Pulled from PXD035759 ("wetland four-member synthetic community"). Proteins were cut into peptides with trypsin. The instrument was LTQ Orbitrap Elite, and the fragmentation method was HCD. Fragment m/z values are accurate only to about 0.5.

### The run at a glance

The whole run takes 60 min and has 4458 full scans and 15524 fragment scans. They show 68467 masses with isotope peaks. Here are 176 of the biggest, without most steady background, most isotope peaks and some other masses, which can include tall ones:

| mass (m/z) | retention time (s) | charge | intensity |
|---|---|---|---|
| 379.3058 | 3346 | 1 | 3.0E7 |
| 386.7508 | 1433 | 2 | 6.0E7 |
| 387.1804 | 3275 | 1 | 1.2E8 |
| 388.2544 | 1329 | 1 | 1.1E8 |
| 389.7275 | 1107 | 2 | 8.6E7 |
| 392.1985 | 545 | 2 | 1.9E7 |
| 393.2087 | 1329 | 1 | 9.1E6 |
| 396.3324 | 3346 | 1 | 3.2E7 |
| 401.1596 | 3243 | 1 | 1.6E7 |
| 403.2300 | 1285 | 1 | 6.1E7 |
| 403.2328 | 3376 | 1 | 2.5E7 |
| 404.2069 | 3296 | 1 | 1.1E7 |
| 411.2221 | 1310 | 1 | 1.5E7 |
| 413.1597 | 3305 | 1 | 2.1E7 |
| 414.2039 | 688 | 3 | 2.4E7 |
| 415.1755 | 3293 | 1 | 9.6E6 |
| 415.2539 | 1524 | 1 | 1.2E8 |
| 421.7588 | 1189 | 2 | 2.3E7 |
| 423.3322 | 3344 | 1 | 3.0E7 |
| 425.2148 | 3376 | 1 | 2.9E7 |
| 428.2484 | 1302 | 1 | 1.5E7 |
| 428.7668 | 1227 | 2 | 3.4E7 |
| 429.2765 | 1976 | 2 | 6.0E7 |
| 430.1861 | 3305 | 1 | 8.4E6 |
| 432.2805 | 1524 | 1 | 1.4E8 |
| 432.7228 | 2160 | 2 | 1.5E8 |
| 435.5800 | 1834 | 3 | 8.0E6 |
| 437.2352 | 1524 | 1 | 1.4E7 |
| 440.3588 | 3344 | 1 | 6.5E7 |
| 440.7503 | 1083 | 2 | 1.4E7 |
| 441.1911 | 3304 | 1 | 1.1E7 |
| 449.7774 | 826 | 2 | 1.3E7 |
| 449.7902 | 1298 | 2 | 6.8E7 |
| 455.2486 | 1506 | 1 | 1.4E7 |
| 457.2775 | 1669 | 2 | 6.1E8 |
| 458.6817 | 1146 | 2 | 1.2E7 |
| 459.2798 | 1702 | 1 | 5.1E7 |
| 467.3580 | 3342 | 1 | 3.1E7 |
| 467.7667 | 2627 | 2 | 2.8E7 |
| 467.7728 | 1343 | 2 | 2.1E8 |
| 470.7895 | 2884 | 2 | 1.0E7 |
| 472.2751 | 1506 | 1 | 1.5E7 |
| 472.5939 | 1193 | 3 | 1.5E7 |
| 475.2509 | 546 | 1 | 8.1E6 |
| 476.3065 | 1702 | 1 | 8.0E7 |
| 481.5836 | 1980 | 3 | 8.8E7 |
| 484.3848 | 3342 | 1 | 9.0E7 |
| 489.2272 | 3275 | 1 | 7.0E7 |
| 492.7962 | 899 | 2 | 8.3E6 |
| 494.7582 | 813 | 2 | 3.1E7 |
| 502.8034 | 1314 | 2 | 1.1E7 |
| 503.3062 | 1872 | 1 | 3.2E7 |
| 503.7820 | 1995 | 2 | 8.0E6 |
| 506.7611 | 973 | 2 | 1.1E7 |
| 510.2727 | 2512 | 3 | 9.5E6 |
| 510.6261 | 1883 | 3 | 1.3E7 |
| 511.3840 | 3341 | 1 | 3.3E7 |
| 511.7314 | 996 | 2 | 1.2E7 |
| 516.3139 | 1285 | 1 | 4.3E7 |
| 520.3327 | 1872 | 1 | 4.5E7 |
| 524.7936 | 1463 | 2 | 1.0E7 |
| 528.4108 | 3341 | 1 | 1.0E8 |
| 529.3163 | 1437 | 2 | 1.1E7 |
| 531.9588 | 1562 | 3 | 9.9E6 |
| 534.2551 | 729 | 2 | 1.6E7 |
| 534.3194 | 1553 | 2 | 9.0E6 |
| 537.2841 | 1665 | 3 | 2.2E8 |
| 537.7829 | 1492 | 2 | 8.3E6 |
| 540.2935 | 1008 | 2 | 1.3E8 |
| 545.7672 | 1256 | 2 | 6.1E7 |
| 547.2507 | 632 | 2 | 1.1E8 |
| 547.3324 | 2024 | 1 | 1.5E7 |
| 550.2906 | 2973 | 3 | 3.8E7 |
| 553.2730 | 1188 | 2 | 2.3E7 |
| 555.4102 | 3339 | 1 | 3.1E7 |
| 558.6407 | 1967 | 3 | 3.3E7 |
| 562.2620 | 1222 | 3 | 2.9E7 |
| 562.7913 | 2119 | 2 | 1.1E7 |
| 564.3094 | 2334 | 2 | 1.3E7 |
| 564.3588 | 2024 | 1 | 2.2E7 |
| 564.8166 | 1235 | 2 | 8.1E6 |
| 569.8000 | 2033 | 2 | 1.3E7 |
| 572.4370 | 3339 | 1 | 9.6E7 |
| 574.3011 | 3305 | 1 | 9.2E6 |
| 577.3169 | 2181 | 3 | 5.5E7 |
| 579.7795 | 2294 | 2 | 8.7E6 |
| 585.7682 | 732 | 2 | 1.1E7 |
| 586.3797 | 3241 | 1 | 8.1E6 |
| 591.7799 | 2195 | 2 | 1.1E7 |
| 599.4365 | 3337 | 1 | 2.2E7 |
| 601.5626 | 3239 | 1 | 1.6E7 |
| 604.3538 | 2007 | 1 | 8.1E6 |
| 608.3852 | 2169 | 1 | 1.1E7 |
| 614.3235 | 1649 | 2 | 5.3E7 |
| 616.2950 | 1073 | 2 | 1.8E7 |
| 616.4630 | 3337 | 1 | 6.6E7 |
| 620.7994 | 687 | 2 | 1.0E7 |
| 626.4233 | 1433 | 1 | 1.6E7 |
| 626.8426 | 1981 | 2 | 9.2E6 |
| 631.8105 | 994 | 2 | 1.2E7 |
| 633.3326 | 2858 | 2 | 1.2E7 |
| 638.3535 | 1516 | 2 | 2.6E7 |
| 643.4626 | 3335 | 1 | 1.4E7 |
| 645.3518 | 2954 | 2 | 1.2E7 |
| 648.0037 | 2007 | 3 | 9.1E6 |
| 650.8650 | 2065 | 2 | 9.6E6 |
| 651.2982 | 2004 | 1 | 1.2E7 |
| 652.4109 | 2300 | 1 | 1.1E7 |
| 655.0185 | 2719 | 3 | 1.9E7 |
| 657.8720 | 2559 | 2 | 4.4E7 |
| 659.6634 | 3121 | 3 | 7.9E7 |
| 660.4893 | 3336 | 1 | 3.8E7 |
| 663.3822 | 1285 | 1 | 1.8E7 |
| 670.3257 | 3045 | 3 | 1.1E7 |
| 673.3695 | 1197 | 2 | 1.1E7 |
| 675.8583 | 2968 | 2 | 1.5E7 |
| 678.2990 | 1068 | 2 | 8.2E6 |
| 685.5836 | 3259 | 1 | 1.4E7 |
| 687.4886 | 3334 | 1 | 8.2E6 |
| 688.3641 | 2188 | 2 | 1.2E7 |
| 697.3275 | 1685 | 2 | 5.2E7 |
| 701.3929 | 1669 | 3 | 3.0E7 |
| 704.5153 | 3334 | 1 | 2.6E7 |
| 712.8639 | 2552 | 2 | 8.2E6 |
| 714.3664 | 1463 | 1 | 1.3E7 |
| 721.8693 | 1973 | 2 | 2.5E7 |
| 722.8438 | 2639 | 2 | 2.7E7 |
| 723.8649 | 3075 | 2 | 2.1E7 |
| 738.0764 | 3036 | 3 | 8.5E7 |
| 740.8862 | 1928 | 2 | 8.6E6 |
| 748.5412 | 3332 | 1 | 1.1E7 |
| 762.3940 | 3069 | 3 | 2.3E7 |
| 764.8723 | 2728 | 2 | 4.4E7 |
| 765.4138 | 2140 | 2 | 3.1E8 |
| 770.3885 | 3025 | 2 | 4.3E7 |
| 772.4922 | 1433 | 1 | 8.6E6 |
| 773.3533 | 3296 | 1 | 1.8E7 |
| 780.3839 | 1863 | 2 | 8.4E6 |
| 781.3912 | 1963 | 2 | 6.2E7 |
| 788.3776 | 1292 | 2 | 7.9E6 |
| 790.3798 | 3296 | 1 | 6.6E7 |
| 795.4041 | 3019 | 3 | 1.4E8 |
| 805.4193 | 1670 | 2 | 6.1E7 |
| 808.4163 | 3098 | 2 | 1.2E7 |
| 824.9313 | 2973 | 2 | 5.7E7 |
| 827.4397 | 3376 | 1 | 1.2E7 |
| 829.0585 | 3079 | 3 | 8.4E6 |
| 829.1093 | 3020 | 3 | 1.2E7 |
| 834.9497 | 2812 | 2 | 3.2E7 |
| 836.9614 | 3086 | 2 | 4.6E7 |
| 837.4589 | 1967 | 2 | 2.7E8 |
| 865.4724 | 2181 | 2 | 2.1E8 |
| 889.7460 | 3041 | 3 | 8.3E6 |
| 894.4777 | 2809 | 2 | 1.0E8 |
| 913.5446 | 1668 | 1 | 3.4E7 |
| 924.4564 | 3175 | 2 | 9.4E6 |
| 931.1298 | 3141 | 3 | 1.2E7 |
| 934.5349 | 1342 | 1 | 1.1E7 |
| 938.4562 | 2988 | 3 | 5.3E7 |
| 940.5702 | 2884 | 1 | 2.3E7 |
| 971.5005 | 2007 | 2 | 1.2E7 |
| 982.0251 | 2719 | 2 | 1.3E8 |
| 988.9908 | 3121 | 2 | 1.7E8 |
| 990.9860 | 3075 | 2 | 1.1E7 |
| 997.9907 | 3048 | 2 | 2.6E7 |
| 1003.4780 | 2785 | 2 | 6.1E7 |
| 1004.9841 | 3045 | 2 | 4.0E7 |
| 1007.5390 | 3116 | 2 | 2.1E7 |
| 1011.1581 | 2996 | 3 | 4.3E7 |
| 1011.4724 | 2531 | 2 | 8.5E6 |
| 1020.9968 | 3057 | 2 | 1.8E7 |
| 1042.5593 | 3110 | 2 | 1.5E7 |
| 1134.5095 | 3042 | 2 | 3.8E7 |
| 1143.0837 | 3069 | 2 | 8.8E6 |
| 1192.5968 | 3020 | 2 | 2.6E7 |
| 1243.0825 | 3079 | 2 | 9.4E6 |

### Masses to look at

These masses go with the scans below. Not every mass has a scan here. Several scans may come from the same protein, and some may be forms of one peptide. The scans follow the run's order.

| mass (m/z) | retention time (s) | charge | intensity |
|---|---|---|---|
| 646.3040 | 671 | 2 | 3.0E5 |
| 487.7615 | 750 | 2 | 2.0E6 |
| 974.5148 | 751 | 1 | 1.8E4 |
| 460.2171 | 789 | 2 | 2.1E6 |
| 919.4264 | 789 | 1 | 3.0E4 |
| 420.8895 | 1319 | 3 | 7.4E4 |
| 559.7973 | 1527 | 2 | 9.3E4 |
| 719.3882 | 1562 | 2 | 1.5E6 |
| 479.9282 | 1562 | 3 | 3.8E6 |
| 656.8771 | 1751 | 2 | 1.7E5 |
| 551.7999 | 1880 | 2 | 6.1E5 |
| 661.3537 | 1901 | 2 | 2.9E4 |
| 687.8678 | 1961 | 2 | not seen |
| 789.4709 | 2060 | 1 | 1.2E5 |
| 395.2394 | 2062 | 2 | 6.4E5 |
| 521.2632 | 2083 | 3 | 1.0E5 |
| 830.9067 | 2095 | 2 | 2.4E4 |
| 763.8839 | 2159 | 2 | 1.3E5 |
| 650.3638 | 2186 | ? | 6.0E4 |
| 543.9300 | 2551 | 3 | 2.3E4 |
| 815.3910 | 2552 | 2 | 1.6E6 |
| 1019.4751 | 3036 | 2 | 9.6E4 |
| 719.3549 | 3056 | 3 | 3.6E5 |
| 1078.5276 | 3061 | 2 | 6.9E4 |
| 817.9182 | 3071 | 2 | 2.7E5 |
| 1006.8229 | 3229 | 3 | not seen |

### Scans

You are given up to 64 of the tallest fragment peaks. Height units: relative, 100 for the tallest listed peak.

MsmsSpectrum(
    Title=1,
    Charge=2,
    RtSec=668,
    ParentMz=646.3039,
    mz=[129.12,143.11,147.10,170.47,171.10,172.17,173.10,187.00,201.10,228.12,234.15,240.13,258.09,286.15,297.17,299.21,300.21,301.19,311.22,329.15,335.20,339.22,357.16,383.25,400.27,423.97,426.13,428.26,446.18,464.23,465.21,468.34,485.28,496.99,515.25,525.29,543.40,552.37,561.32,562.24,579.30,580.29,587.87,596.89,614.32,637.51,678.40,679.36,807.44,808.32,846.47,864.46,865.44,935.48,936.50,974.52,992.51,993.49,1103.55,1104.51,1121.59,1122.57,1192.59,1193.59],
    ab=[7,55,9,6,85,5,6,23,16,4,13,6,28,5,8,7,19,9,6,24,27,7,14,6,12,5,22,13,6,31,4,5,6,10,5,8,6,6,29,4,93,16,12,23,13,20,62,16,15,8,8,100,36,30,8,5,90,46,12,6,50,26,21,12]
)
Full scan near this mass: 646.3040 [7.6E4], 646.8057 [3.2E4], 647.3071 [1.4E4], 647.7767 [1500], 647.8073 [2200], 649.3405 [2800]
Annotated peaks: 864.46 is y(8), 579.30 is y(5), 992.51 is y(10), 171.10 is b(2), 678.40 is y(6), 143.11 is a(2), 1121.59 is y(11), 993.49 is y(10) 13C, 865.44 is y(8) 13C, 464.23 is y(4), 935.48 is y(9), 561.32 is y(5)-18 or y(11)(2+), 335.20 is y(3), 1122.57 is y(11) 13C, 329.15 is a(4), 596.89 is y(12)(2+), 1192.59 is y(12), 637.51 is precursor-18(2+), 300.21 is b(3), 580.29 is y(5) 13C, 679.36 is y(6) 13C, 807.44 is y(7), 357.16 is b(4), 428.26 is b(5), 234.15 is y(2), 614.32 is b(7), 1193.59 is y(12) 13C, 400.27 is a(5), 587.87 is y(12)-18(2+), 1103.55 is y(11)-18, 496.99 is y(10)(2+), 147.10 is y(1), 936.50 is y(9) 13C, 808.32 is y(7) 13C, 846.47 is y(8)-18, 129.12 is y(1)-18, 339.22 is b(4)-18, 446.18 is y(4)-18, 552.37 is y(11)-18(2+), 485.28 is b(6), 974.52 is y(10)-18, 465.21 is y(4) 13C
Suggested sequence: VAEGAGEVDETSK (confidence 0.99)
From: Adenylate kinase (adk, B8I800)

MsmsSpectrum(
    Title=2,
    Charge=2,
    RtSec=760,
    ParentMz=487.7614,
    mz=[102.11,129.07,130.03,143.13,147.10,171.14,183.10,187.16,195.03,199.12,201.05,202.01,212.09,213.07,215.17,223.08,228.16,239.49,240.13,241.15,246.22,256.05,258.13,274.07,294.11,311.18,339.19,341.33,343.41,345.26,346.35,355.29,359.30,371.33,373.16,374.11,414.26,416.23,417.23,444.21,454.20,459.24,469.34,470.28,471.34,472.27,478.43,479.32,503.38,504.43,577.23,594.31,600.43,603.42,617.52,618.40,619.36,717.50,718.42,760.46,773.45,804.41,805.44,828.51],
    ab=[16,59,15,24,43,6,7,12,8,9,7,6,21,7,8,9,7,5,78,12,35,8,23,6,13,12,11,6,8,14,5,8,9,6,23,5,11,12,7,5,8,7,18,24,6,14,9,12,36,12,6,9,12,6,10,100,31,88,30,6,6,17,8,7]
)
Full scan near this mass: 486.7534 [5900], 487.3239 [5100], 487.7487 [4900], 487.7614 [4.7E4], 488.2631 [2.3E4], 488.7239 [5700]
Annotated peaks: 618.40 is y(6), 717.50 is y(7), 240.13 is b(2)-18, 129.07 is y(1)-18, 147.10 is y(1), 503.38 is y(5), 246.22 is y(2), 619.36 is y(6) 13C, 718.42 is y(7) 13C, 258.13 is b(2), 102.11 is a(1), 472.27 is b(4), 345.26 is y(3), 416.23 is y(4), 504.43 is y(5) 13C, 339.19 is b(3)-18, 359.30 is y(7)(2+), 454.20 is b(4)-18, 228.16 is y(2)-18, 444.21 is a(4)
Suggested sequence: EQVDSAVVK (confidence 0.99)
From: Cysteine--tRNA ligase (cysS, B8I157)

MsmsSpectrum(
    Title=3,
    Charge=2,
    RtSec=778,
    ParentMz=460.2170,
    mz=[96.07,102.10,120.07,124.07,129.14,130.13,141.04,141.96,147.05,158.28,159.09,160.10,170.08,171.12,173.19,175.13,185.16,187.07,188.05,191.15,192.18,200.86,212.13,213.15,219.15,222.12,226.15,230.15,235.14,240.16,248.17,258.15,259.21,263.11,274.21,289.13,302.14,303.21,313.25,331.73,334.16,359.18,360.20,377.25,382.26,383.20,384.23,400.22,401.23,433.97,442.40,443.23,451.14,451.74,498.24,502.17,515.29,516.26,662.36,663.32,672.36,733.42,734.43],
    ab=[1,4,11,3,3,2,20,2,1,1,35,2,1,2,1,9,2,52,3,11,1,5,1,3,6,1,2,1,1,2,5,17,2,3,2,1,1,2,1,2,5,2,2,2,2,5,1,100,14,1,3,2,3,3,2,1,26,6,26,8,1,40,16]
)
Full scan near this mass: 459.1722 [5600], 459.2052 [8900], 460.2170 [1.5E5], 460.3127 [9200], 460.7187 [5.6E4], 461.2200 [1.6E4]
Annotated peaks: 400.22 is y(3), 187.07 is b(2), 733.42 is y(6), 159.09 is a(2), 515.29 is y(4), 662.36 is y(5), 258.15 is b(3), 734.43 is y(6) 13C, 401.23 is y(3) 13C, 120.07 is imm. F, 175.13 is y(1), 663.32 is y(5) 13C, 516.26 is y(4) 13C, 383.20 is y(3)-17, 382.26 is y(3)-18, 377.25 is a(4), 331.73 is y(5)(2+), 303.21 is y(2), 240.16 is b(3)-18, 384.23 is y(3)-17 13C
Suggested sequence: GEAFDPQR (confidence 0.99)
From: Protein translocase subunit SecD (secD, B8I6M6)

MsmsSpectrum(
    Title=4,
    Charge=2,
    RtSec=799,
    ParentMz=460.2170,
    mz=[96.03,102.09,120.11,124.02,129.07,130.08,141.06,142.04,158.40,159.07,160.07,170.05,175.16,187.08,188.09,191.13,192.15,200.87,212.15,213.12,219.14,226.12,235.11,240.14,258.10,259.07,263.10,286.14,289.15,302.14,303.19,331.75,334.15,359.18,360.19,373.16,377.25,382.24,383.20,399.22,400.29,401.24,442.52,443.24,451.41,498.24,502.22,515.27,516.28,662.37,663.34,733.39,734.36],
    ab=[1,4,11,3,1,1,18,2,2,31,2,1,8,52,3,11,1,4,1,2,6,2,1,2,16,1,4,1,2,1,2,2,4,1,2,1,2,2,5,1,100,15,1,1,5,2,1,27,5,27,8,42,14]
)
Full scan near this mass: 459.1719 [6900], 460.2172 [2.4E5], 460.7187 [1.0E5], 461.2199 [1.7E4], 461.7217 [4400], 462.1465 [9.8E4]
The same precursor as scan 3 and at about the same time. The peaks in common include that scan's b(2), b(3), y(1), y(2), y(3), y(4), y(5) and y(6).
Annotated peaks: 400.29 is y(3), 187.08 is b(2), 733.39 is y(6), 159.07 is a(2), 515.27 is y(4), 662.37 is y(5), 258.10 is b(3), 401.24 is y(3) 13C, 734.36 is y(6) 13C, 120.11 is imm. F, 175.16 is y(1), 663.34 is y(5) 13C, 516.28 is y(4) 13C, 383.20 is y(3)-17, 451.41 is precursor-18(2+), 303.19 is y(2), 382.24 is y(3)-18, 240.14 is b(3)-18
Suggested sequence: GEAFDPQR (confidence 0.99)
From: Protein translocase subunit SecD (secD, B8I6M6)

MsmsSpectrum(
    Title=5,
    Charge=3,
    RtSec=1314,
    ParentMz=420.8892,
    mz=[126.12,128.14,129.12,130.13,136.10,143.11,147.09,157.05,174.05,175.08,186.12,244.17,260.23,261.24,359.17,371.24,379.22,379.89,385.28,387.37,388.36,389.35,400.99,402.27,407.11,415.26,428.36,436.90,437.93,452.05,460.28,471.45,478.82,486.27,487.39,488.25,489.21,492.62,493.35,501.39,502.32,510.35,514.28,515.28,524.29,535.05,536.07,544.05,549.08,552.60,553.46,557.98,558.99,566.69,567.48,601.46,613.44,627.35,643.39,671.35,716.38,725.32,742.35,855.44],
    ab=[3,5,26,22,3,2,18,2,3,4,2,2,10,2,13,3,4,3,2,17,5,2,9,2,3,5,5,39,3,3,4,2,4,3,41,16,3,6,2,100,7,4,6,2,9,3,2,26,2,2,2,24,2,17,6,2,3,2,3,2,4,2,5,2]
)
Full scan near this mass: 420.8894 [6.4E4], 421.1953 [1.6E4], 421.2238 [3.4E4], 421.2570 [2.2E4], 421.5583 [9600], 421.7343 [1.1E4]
Annotated peaks: 501.39 is b(8)(2+), 487.39 is y(4)-17, 436.90 is b(7)(2+), 129.12 is a(1) or y(1)-18, 544.05 is y(9)-18(2+), 557.98 is b(9)(2+), 147.09 is y(1), 387.37 is y(6)(2+), 359.17 is b(3), 260.23 is y(2), 371.24 is y(3)-18, 486.27 is y(4)-18, 601.46 is b(5), 244.17 is b(2)
Suggested sequence: RSDEIRDELK (confidence 0.99)
From: Cysteine--tRNA ligase (cysS, B8I157)

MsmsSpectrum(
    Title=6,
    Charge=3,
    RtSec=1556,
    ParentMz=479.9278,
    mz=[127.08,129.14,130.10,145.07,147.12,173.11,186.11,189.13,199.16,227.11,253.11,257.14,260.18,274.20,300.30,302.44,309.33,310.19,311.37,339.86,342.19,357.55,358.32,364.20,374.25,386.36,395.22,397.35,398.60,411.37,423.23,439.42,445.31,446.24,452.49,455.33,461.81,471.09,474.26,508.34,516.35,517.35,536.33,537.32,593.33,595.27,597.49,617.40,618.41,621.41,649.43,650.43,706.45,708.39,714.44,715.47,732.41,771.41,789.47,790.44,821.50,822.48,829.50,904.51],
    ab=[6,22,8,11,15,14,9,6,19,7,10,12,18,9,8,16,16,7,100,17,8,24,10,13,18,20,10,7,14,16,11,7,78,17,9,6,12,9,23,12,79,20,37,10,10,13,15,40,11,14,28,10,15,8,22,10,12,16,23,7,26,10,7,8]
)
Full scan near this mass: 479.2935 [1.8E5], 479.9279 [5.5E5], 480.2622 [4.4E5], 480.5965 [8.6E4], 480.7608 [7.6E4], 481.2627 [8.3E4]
Annotated peaks: 516.35 is y(5), 445.31 is y(4), 617.40 is y(6), 536.33 is b(5), 649.43 is b(6), 821.50 is b(8), 789.47 is y(8), 474.26 is precursor-18(3+), 129.14 is y(1)-18, 517.35 is y(5) 13C, 199.16 is a(2), 374.25 is y(3), 260.18 is y(2), 446.24 is y(4) 13C, 309.33 is y(6)(2+), 411.37 is b(8)(2+), 706.45 is b(7), 147.12 is y(1), 621.41 is a(6), 364.20 is b(3), 461.81 is b(9)(2+), 508.34 is a(5), 732.41 is y(7), 618.41 is y(6) 13C, 395.22 is y(8)(2+), 537.32 is b(5) 13C, 822.48 is b(8) 13C, 650.43 is b(6) 13C, 904.51 is b(9)-18, 790.44 is y(8) 13C, 227.11 is b(2)
Suggested sequence: LLHDGIGDTAANLK (confidence 0.99)
From: Rubrerythrin (Ccel_1869, B8I374)

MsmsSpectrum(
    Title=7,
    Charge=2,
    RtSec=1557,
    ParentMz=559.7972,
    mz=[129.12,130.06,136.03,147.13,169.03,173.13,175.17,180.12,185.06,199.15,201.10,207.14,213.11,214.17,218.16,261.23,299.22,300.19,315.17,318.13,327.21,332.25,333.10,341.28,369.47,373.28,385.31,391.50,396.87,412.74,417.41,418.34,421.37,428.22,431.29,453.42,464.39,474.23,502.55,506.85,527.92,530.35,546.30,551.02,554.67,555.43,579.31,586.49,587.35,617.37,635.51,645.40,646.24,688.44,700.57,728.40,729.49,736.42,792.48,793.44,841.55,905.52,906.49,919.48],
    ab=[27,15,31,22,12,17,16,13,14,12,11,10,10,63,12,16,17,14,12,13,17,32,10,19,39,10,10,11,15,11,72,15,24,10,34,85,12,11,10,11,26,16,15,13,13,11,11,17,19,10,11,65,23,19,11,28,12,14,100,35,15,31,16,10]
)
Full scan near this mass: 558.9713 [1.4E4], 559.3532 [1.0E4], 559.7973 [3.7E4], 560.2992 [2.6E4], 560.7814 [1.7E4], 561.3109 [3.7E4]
Annotated peaks: 792.48 is y(7), 453.42 is y(8)(2+), 645.40 is y(6), 214.17 is b(3), 793.44 is y(7) 13C, 431.29 is y(4), 332.25 is y(3), 905.52 is y(8), 129.12 is y(1)-18, 646.24 is y(6) 13C, 147.13 is y(1), 688.44 is b(7), 327.21 is b(4), 299.22 is a(4), 530.35 is y(5), 906.49 is y(8) 13C, 396.87 is y(7)(2+), 551.02 is precursor-18(2+), 315.17 is y(3)-17, 218.16 is y(2), 474.23 is b(5)
Suggested sequence: GGVIM[Oxidation]DVVNAK (confidence 0.99)
From: Pyridoxal 5'-phosphate synthase subunit PdxS (pdxS, B8I363)

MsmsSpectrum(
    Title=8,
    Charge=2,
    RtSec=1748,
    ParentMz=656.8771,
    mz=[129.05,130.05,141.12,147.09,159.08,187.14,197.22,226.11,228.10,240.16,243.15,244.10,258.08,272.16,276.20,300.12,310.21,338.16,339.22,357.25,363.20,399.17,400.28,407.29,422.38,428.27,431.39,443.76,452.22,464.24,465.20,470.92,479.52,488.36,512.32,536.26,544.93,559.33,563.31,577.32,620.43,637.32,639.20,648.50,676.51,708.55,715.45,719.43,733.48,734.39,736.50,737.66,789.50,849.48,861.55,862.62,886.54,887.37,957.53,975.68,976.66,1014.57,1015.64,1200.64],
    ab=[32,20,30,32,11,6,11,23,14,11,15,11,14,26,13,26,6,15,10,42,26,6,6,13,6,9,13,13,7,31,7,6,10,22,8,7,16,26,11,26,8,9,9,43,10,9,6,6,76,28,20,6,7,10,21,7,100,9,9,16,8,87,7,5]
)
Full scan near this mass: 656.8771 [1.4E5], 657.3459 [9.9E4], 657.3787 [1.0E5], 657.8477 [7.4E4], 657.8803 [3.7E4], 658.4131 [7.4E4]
Annotated peaks: 733.48 is y(7), 147.09 is y(1), 129.05 is y(1)-18, 464.24 is y(4), 734.39 is y(7) 13C, 577.32 is y(5), 363.20 is y(3), 559.33 is y(5)-18, 488.36 is y(9)(2+), 861.55 is y(8), 736.50 is b(7), 975.68 is y(9), 544.93 is y(10)(2+), 338.16 is b(3), 258.08 is y(2)-18, 276.20 is y(2), 431.39 is y(8)(2+), 197.22 is a(2), 563.31 is b(5)-17, 676.51 is y(6), 849.48 is b(8), 957.53 is y(9)-18, 637.32 is b(6), 976.66 is y(9) 13C, 620.43 is b(6)-17, 862.62 is y(8) 13C, 465.20 is y(4) 13C, 452.22 is b(4), 422.38 is y(8)-18(2+), 715.45 is y(7)-18, 719.43 is b(7)-17, 737.66 is b(7) 13C, 310.21 is a(3)
Suggested sequence: [Gln->pyro-Glu]-QLLNKGVITSEK (confidence 0.99)
From: Aminodeoxychorismate lyase (Ccel_2018, B8I3M1)

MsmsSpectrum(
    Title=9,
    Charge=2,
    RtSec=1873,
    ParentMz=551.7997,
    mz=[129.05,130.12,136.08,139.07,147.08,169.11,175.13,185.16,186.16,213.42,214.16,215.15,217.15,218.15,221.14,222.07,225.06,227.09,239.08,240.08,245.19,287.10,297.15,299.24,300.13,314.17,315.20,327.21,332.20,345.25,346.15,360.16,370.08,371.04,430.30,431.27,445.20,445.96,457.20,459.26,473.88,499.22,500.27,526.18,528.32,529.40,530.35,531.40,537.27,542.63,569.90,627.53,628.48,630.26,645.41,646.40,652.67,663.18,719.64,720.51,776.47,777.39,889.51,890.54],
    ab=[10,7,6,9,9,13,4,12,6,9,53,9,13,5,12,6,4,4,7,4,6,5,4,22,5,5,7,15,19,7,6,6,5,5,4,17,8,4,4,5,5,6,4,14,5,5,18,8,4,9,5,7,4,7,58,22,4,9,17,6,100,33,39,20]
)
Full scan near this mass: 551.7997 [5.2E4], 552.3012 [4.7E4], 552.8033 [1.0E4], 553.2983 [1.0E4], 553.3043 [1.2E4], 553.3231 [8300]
Against scan 7, this peptide measures about 15.99 Da lighter. Recurring here: that scan's b(3), b(4), y(1), y(2), y(3), y(4), y(5) and y(6). Moved by the same mass: scan 7's y(7) to 776.47, y(8) to 889.51.
Annotated peaks: 776.47 is y(7), 645.41 is y(6), 214.16 is b(3), 889.51 is y(8), 777.39 is y(7) 13C, 299.24 is a(4), 646.40 is y(6) 13C, 890.54 is y(8) 13C, 332.20 is y(3), 530.35 is y(5), 431.27 is y(4), 327.21 is b(4), 129.05 is y(1)-18, 147.08 is y(1), 542.63 is precursor-18(2+), 531.40 is y(5) 13C, 315.20 is y(3)-17, 218.15 is y(2), 430.30 is a(5)
Suggested sequence: GGVIMDVVNAK (confidence 0.99)
From: Pyridoxal 5'-phosphate synthase subunit PdxS (pdxS, B8I363)

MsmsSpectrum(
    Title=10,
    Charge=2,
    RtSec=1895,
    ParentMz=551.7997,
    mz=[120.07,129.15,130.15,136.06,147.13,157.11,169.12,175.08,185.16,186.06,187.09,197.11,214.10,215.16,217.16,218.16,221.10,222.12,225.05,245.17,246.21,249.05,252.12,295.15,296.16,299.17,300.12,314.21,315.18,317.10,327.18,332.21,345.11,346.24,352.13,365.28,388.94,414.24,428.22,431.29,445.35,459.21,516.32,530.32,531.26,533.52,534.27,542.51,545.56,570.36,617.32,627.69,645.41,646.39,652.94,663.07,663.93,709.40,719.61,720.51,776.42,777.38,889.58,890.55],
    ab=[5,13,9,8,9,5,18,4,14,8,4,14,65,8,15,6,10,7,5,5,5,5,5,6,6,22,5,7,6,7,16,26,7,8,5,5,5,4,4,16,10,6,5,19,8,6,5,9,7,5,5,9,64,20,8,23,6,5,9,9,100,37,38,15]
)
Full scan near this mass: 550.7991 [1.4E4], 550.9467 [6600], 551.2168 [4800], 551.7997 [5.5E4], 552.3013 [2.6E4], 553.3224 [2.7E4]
Same precursor as scan 9 and at about the same time. Recurring here: that scan's y(1), y(2), y(3), y(4), y(5), y(6), y(7) and y(8).
Annotated peaks: 776.42 is y(7), 214.10 is b(3), 645.41 is y(6), 889.58 is y(8), 777.38 is y(7) 13C, 332.21 is y(3), 299.17 is a(4), 646.39 is y(6) 13C, 530.32 is y(5), 431.29 is y(4), 327.18 is b(4), 890.55 is y(8) 13C, 197.11 is b(3)-17, 129.15 is y(1)-18, 445.35 is y(8)(2+), 147.13 is y(1), 531.26 is y(5) 13C, 218.16 is y(2), 414.24 is y(4)-17
Suggested sequence: GGVIMDVVNAK (confidence 0.99)
From: Pyridoxal 5'-phosphate synthase subunit PdxS (pdxS, B8I363)

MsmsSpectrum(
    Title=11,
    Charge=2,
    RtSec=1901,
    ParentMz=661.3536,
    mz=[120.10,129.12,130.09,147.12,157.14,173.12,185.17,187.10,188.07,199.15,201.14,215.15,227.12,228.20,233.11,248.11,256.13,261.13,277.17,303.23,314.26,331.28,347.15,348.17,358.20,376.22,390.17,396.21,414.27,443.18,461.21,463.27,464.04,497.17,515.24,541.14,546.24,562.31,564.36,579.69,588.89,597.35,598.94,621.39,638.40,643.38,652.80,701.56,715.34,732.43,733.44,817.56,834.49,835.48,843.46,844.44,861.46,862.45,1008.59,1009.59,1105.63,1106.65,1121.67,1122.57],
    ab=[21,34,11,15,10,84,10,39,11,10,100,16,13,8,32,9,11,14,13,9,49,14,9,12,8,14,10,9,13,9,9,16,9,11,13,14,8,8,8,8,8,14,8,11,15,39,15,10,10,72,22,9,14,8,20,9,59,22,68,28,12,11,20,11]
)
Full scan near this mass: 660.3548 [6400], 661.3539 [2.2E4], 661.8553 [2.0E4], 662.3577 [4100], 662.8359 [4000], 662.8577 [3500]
Annotated peaks: 201.14 is b(2), 173.12 is a(2), 732.43 is y(7), 1008.59 is y(9), 861.46 is y(8), 314.26 is b(3), 643.38 is b(6)-18, 129.12 is y(1)-18, 1009.59 is y(9) 13C, 862.45 is y(8) 13C, 733.44 is y(7) 13C, 120.10 is imm. F, 1121.67 is y(10), 843.46 is y(8)-18, 463.27 is y(4), 147.12 is y(1), 331.28 is y(6)(2+), 376.22 is y(3), 1122.57 is y(10) 13C, 461.21 is b(4), 248.11 is y(2), 564.36 is y(5), 562.31 is a(5)
Suggested sequence: SLLFEAPTSQTK (confidence 0.99)
From: Chitinase II (Ccel_2893, B8I887)

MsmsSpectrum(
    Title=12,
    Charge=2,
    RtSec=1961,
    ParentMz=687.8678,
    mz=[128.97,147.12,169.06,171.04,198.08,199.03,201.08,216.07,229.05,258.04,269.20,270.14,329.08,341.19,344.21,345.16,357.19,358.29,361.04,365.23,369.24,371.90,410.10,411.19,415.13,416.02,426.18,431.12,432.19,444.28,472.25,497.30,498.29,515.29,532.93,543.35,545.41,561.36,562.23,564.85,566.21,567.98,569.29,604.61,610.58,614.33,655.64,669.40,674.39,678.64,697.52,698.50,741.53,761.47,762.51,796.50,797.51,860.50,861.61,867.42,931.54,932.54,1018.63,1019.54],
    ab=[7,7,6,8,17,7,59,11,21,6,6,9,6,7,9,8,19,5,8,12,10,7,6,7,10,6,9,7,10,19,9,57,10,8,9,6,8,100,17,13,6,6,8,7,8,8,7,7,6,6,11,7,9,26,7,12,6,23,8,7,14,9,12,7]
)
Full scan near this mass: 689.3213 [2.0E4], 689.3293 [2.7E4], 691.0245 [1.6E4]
Annotated peaks: 561.36 is y(5), 201.08 is a(2), 497.30 is b(5)-18, 761.47 is y(7), 860.50 is y(8), 229.05 is b(2), 357.19 is b(3), 444.28 is b(4), 562.23 is y(5) 13C, 931.54 is y(9), 564.85 is y(11)-18(2+), 365.23 is y(3), 796.50 is b(8)-18, 1018.63 is y(10), 932.54 is y(9) 13C, 426.18 is b(4)-18, 515.29 is b(5), 614.33 is b(6), 861.61 is y(8) 13C, 762.51 is y(7) 13C, 147.12 is y(1), 1019.54 is y(10) 13C, 674.39 is y(6), 543.35 is y(5)-18, 358.29 is b(3) 13C
Suggested sequence: DIQSAVSIPVM[Oxidation]AK (confidence 0.99)
From: Pyridoxal 5'-phosphate synthase subunit PdxS (pdxS, B8I363)

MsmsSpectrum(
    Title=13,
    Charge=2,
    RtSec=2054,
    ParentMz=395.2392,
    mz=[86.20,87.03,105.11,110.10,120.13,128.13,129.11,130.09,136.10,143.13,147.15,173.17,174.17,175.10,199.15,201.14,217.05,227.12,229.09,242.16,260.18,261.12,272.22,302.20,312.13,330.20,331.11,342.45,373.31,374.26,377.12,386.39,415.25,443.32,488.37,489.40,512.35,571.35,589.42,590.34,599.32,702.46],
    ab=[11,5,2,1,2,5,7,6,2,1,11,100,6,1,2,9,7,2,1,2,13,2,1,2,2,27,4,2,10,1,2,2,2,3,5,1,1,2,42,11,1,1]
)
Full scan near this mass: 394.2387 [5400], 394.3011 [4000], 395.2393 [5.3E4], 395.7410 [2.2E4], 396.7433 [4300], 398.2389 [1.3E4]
Annotated peaks: 173.17 is a(2), 589.42 is y(5), 260.18 is y(2), 86.20 is imm. L/I, 590.34 is y(5) 13C, 147.15 is y(1), 373.31 is y(3), 201.14 is b(2), 129.11 is y(1)-18, 488.37 is y(4), 242.16 is y(2)-18, 302.20 is b(3), 386.39 is precursor-18(2+), 374.26 is y(3) 13C, 489.40 is y(4) 13C
Suggested sequence: SITDLLK (confidence 0.95)
From: Chitinase II (Ccel_2893, B8I887)

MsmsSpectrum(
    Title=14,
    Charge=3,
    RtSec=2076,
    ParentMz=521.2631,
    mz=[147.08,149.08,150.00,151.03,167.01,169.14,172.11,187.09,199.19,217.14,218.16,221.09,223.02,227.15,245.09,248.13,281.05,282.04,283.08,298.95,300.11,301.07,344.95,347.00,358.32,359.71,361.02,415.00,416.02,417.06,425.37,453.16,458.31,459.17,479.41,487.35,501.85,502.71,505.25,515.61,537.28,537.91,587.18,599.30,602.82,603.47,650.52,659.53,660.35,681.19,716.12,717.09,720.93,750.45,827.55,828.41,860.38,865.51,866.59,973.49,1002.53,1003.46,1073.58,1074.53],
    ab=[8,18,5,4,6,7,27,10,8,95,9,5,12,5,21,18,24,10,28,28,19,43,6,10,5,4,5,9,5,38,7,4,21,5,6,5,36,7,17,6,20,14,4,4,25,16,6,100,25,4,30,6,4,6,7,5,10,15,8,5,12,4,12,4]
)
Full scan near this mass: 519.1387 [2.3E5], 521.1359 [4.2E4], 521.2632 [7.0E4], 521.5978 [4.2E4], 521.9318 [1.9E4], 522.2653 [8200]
Annotated peaks: 659.53 is y(11)(2+), 217.14 is a(2), 501.85 is y(8)(2+), 716.12 is y(12)(2+), 602.82 is y(10)(2+), 458.31 is y(4), 245.09 is b(2), 537.28 is y(9)(2+), 248.13 is y(2), 865.51 is y(7), 1002.53 is y(8), 1073.58 is y(9), 866.59 is y(7) 13C, 147.08 is y(1), 750.45 is y(6), 227.15 is b(2)-18, 358.32 is b(3), 459.17 is y(4) 13C, 1074.53 is y(9) 13C, 1003.46 is y(8) 13C
Suggested sequence: MIIMAHDYEPLTK (confidence 0.99)
From: Chitinase II (Ccel_2893, B8I887)

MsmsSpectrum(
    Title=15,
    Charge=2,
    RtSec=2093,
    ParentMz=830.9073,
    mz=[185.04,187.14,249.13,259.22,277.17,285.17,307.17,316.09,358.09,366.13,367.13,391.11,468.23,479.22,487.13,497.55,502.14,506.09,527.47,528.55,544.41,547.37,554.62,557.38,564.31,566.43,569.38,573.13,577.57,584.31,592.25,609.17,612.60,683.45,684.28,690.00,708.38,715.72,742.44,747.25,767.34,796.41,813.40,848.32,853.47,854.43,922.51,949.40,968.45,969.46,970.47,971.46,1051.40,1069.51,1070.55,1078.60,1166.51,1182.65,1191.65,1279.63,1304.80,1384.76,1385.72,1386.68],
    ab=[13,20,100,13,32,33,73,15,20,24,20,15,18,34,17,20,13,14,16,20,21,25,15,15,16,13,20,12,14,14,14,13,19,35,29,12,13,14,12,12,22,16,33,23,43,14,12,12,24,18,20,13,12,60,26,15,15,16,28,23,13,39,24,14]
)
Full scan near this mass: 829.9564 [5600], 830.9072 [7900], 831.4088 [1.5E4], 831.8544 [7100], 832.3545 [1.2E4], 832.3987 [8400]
Annotated peaks: 249.13 is a(2), 1069.51 is y(10), 853.47 is y(8), 1384.76 is y(13), 683.45 is y(6), 479.22 is b(4), 277.17 is b(2), 1070.55 is y(10) 13C, 968.45 is y(9), 1385.72 is y(13) 13C, 1279.63 is y(12)-18, 187.14 is y(2)-17, 569.38 is y(5), 468.23 is y(4), 969.46 is y(9) 13C, 564.31 is a(5), 796.41 is y(7), 1182.65 is y(11), 854.43 is y(8) 13C, 592.25 is b(5), 259.22 is b(2)-18
Suggested sequence: IYSDLTDGINTTYGK (confidence 0.99)
From: Chitinase II (Ccel_2893, B8I887)

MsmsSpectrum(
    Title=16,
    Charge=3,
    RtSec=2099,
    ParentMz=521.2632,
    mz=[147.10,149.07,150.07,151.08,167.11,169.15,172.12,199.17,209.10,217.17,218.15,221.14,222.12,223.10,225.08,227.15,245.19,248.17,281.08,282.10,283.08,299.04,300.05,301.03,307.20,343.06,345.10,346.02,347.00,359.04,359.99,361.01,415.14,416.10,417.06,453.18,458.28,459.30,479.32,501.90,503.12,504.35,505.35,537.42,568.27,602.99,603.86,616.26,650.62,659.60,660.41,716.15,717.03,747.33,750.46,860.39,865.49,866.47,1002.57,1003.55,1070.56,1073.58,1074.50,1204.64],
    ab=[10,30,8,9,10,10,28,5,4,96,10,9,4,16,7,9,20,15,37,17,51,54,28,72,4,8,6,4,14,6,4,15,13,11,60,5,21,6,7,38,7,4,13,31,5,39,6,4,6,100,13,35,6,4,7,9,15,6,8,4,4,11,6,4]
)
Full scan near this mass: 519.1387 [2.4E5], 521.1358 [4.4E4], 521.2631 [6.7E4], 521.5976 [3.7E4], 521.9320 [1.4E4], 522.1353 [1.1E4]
Same precursor as scan 14 and at about the same time. Recurring here: that scan's y(7), y(8), y(8)(2+), y(9), y(9)(2+), y(10)(2+), y(11)(2+) and y(12)(2+).
Annotated peaks: 659.60 is y(11)(2+), 217.17 is a(2), 602.99 is y(10)(2+), 501.90 is y(8)(2+), 716.15 is y(12)(2+), 537.42 is y(9)(2+), 458.28 is y(4), 245.19 is b(2), 248.17 is y(2), 361.01 is y(3), 865.49 is y(7), 1073.58 is y(9), 147.10 is y(1), 227.15 is b(2)-18, 1002.57 is y(8), 750.46 is y(6), 479.32 is b(8)-18(2+), 1074.50 is y(9) 13C, 866.47 is y(7) 13C, 459.30 is y(4) 13C, 1204.64 is y(10), 1003.55 is y(8) 13C
Suggested sequence: MIIMAHDYEPLTK (confidence 0.99)
From: Chitinase II (Ccel_2893, B8I887)

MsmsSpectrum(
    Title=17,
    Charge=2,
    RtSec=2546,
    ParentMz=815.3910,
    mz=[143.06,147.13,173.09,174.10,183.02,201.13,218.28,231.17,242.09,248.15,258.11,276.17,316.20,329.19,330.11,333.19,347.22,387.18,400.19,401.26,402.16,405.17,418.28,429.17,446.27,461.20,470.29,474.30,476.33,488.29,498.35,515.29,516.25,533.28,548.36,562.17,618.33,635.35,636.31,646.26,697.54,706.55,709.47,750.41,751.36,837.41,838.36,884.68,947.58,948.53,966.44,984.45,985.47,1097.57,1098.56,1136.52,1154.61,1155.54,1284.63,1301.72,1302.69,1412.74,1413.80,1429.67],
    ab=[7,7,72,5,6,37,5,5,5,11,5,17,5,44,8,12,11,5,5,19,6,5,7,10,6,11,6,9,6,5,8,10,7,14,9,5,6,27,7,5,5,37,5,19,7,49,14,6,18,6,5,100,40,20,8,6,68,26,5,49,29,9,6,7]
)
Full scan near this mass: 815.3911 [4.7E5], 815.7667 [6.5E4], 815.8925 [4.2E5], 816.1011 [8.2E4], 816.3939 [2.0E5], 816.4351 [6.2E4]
Annotated peaks: 984.45 is y(9), 173.09 is a(2), 1154.61 is y(11), 837.41 is y(8), 1301.72 is y(12), 329.19 is b(3), 985.47 is y(9) 13C, 706.55 is y(13)-18(2+), 201.13 is b(2), 1302.69 is y(12) 13C, 635.35 is y(6), 1155.54 is y(11) 13C, 1097.57 is y(10), 750.41 is y(7), 276.17 is y(2), 838.36 is y(8) 13C, 533.28 is b(5), 461.20 is y(4), 347.22 is y(3), 515.29 is b(5)-18, 1412.74 is y(13)-17, 548.36 is y(5), 1098.56 is y(10) 13C, 147.13 is y(1), 636.31 is y(6) 13C, 1429.67 is y(13), 751.36 is y(7) 13C, 1136.52 is y(11)-18, 476.33 is b(4), 1413.80 is y(13)-17 13C, 183.02 is b(2)-18, 646.26 is b(6), 966.44 is y(9)-18, 258.11 is y(2)-18, 1284.63 is y(12)-17
Suggested sequence: SIQFGIFSDSSNAEK (confidence 0.99)
From: Chitinase II (Ccel_2893, B8I887)

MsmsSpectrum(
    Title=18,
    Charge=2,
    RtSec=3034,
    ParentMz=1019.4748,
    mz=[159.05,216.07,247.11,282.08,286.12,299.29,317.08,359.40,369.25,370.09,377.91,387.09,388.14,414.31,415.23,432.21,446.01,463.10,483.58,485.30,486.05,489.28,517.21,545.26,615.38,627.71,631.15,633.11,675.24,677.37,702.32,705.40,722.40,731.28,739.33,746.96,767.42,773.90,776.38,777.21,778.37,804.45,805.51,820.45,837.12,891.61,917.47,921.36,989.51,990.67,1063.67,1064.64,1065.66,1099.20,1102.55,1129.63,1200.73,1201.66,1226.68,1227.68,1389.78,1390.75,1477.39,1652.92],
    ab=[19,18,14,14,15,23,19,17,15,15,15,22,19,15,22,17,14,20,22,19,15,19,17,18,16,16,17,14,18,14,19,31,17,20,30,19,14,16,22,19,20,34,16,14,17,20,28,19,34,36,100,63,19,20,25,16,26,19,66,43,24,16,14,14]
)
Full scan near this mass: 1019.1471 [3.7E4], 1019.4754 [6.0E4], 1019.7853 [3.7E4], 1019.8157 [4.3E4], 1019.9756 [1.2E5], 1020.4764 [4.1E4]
Annotated peaks: 1063.67 is y(9), 1226.68 is y(10), 1064.64 is y(9) 13C, 1227.68 is y(10) 13C, 1389.78 is y(11), 387.09 is b(4), 485.30 is b(5)-17, 631.15 is b(6)-18, 359.40 is y(3), 1390.75 is y(11) 13C, 370.09 is b(4)-17, 286.12 is b(3), 369.25 is b(4)-18
Suggested sequence: NGNTDFYYPSDYIEVLK (confidence 0.90)
From: Chitinase II (Ccel_2893, B8I887)

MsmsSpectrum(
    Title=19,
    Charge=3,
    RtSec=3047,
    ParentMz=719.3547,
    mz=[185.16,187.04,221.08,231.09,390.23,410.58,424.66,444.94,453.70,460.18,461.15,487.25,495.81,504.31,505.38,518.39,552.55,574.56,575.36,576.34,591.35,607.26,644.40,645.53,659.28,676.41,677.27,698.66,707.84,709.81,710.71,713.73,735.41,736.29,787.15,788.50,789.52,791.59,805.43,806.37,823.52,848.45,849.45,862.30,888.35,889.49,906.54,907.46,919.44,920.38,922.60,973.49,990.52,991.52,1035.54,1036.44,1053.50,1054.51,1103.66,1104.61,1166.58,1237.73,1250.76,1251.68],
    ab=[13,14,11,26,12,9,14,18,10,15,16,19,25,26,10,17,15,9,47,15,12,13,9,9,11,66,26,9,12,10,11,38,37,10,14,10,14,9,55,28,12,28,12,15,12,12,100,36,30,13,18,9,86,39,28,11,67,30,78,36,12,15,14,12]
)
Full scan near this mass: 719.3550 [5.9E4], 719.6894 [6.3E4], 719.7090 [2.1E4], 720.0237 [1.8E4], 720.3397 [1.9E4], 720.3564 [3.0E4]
Annotated peaks: 906.54 is y(8), 990.52 is b(9), 1103.66 is b(10), 1053.50 is y(9), 676.41 is y(6), 805.43 is y(7), 575.36 is y(5), 991.52 is b(9) 13C, 713.73 is precursor-18(3+), 735.41 is b(6), 1104.61 is b(10) 13C, 907.46 is y(8) 13C, 1054.51 is y(9) 13C, 919.44 is b(8), 848.45 is b(7), 1035.54 is y(9)-18, 806.37 is y(7) 13C, 504.31 is y(4), 677.27 is y(6) 13C, 495.81 is b(9)(2+), 576.34 is y(5) 13C, 460.18 is b(4)-18 or b(8)(2+), 552.55 is b(10)(2+), 1237.73 is y(11), 1250.76 is b(11), 607.26 is b(5), 920.38 is b(8) 13C, 1251.68 is b(11) 13C, 1166.58 is y(10), 849.45 is b(7) 13C, 390.23 is y(3), 1036.44 is y(9)-18 13C, 505.38 is y(4) 13C, 736.29 is b(6) 13C, 791.59 is b(14)(2+)
Suggested sequence: KEGYEQIAALFTETANNEK (confidence 0.99)
From: Rubrerythrin (Ccel_1869, B8I374)

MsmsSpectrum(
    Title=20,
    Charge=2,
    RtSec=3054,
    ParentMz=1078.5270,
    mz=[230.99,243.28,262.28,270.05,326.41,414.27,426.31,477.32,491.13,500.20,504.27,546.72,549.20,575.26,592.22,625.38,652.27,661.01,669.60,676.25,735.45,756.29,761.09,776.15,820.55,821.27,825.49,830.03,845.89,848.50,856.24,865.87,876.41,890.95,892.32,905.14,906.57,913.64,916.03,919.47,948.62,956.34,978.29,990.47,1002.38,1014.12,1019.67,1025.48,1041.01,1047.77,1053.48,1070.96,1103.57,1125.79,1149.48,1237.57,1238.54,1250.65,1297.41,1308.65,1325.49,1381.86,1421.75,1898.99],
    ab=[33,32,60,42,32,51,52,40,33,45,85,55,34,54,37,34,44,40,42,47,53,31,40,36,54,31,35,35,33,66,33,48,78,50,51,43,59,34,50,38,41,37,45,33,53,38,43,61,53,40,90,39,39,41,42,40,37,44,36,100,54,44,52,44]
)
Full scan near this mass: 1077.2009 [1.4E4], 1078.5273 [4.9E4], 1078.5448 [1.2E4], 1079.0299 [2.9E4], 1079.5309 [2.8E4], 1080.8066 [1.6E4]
The same neutral mass as scan 19, in a different charge state and at about the same time. Recurring here: scan 19's b(10), b(11), y(4), y(5), y(6), y(8), y(9) and y(11).
Annotated peaks: 1308.65 is y(12), 1053.48 is y(9), 504.27 is y(4), 848.50 is b(7), 906.57 is y(8), 575.26 is y(5), 735.45 is b(6), 1421.75 is y(13), 676.25 is y(6), 1250.65 is b(11), 1898.99 is y(17), 1237.57 is y(11), 1103.57 is b(10), 919.47 is b(8), 1238.54 is y(11) 13C, 990.47 is b(9)
Suggested sequence: KEGYEQIAALFTETANNEK (confidence 0.99)
From: Rubrerythrin (Ccel_1869, B8I374)

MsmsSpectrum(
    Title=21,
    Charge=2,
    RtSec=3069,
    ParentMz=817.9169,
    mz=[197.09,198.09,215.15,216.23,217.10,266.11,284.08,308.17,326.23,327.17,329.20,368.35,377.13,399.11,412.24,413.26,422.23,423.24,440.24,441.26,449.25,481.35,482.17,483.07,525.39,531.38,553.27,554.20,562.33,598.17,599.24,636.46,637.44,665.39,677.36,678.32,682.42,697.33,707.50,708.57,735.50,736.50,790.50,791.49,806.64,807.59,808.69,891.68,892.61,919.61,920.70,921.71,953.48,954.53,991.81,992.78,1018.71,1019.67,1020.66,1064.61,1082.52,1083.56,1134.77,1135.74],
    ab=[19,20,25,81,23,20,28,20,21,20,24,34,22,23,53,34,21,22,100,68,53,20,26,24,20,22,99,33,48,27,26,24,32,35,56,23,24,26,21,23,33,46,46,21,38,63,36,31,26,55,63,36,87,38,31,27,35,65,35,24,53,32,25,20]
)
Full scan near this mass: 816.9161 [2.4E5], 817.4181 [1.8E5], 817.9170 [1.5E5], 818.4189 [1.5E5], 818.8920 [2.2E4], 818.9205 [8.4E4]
Annotated peaks: 440.24 is b(4), 553.27 is b(5), 953.48 is y(8), 677.36 is y(6), 449.25 is y(4), 1082.52 is y(9), 412.24 is a(4), 562.33 is y(5), 790.50 is y(7), 954.53 is y(8) 13C, 554.20 is b(5) 13C, 1083.56 is y(9) 13C, 682.42 is b(6), 678.32 is y(6) 13C, 423.24 is b(4)-17, 422.23 is b(4)-18, 326.23 is b(3), 791.49 is y(7) 13C, 308.17 is b(3)-18, 525.39 is a(5), 197.09 is a(2)
Suggested sequence: [Gln->pyro-Glu]-QLTNLEYLDLSNTK (confidence 0.99)
From: Chitinase II (Ccel_2893, B8I887)

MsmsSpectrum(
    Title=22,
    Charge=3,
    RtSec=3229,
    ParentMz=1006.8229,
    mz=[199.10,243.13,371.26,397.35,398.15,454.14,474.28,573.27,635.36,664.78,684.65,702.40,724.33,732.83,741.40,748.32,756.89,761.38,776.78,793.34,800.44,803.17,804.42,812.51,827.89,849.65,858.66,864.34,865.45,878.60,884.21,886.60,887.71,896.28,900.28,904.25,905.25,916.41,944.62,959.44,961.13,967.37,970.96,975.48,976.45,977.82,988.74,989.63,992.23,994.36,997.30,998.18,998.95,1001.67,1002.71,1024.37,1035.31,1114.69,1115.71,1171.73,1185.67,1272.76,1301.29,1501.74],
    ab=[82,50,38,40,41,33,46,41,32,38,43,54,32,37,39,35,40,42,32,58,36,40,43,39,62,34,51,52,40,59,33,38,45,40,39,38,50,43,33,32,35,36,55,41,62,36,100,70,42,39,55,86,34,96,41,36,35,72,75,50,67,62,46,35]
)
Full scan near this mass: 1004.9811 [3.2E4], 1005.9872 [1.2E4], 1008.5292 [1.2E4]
Annotated peaks: no ion series assigned
Suggested sequence: unknown

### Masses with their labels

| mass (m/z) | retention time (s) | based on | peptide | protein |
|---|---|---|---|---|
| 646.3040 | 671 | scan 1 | VAEGAGEVDETSK | adk |
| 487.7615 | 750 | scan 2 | EQVDSAVVK | cysS |
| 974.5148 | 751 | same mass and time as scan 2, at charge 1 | EQVDSAVVK | cysS |
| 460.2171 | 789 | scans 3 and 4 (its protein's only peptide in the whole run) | GEAFDPQR | secD (rests on one peptide) |
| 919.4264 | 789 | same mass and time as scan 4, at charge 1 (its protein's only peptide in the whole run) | GEAFDPQR | secD (rests on one peptide) |
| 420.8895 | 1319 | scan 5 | RSDEIRDELK | cysS |
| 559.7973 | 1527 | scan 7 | GGVIM[Oxidation]DVVNAK | pdxS |
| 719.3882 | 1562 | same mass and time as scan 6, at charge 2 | LLHDGIGDTAANLK | Rubrerythrin (B8I374) |
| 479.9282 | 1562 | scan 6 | LLHDGIGDTAANLK | Rubrerythrin (B8I374) |
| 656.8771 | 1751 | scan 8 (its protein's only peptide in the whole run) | [Gln->pyro-Glu]-QLLNKGVITSEK | Aminodeoxychorismate lyase (B8I3M1) (rests on one peptide) |
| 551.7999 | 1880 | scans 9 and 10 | GGVIMDVVNAK | pdxS |
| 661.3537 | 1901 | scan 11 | SLLFEAPTSQTK | Chitinase II (B8I887) |
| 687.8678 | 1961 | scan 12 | DIQSAVSIPVM[Oxidation]AK | pdxS |
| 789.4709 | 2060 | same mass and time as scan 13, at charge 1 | SITDLLK | Chitinase II (B8I887) |
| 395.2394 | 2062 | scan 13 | SITDLLK | Chitinase II (B8I887) |
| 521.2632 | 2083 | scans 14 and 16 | MIIMAHDYEPLTK | Chitinase II (B8I887) |
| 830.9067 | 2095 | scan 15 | IYSDLTDGINTTYGK | Chitinase II (B8I887) |
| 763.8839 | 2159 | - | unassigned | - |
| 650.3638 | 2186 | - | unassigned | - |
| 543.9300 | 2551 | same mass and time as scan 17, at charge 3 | SIQFGIFSDSSNAEK | Chitinase II (B8I887) |
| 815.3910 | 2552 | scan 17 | SIQFGIFSDSSNAEK | Chitinase II (B8I887) |
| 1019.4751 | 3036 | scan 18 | NGNTDFYYPSDYIEVLK | Chitinase II (B8I887) |
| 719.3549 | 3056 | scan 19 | KEGYEQIAALFTETANNEK | Rubrerythrin (B8I374) |
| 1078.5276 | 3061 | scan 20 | KEGYEQIAALFTETANNEK | Rubrerythrin (B8I374) |
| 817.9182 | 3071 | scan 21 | [Gln->pyro-Glu]-QLTNLEYLDLSNTK | Chitinase II (B8I887) |
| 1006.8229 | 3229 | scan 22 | unassigned | - |

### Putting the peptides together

- Scans 2 and 5: 2 peptides of Cysteine--tRNA ligase (cysS, B8I157). These scans cover residues 341-349 and 434-443 of its 461 residues.
- Scans 6, 19 and 20: 2 peptides of Rubrerythrin (Ccel_1869, B8I374). These scans cover residues 36-54 and 63-76 of its 179 residues.
- Scans 7, 9, 10 and 12: 2 peptides of Pyridoxal 5'-phosphate synthase subunit PdxS (pdxS, B8I363). These scans cover residues 17-27 and 67-79 of its 292 residues.
- Scans 11, 13, 14, 15, 16, 17, 18 and 21: 7 peptides of Chitinase II (Ccel_2893, B8I887). These scans cover residues 69-100, 108-122, 136-142, 215-227, 408-419 and 467-480 of its 587 residues.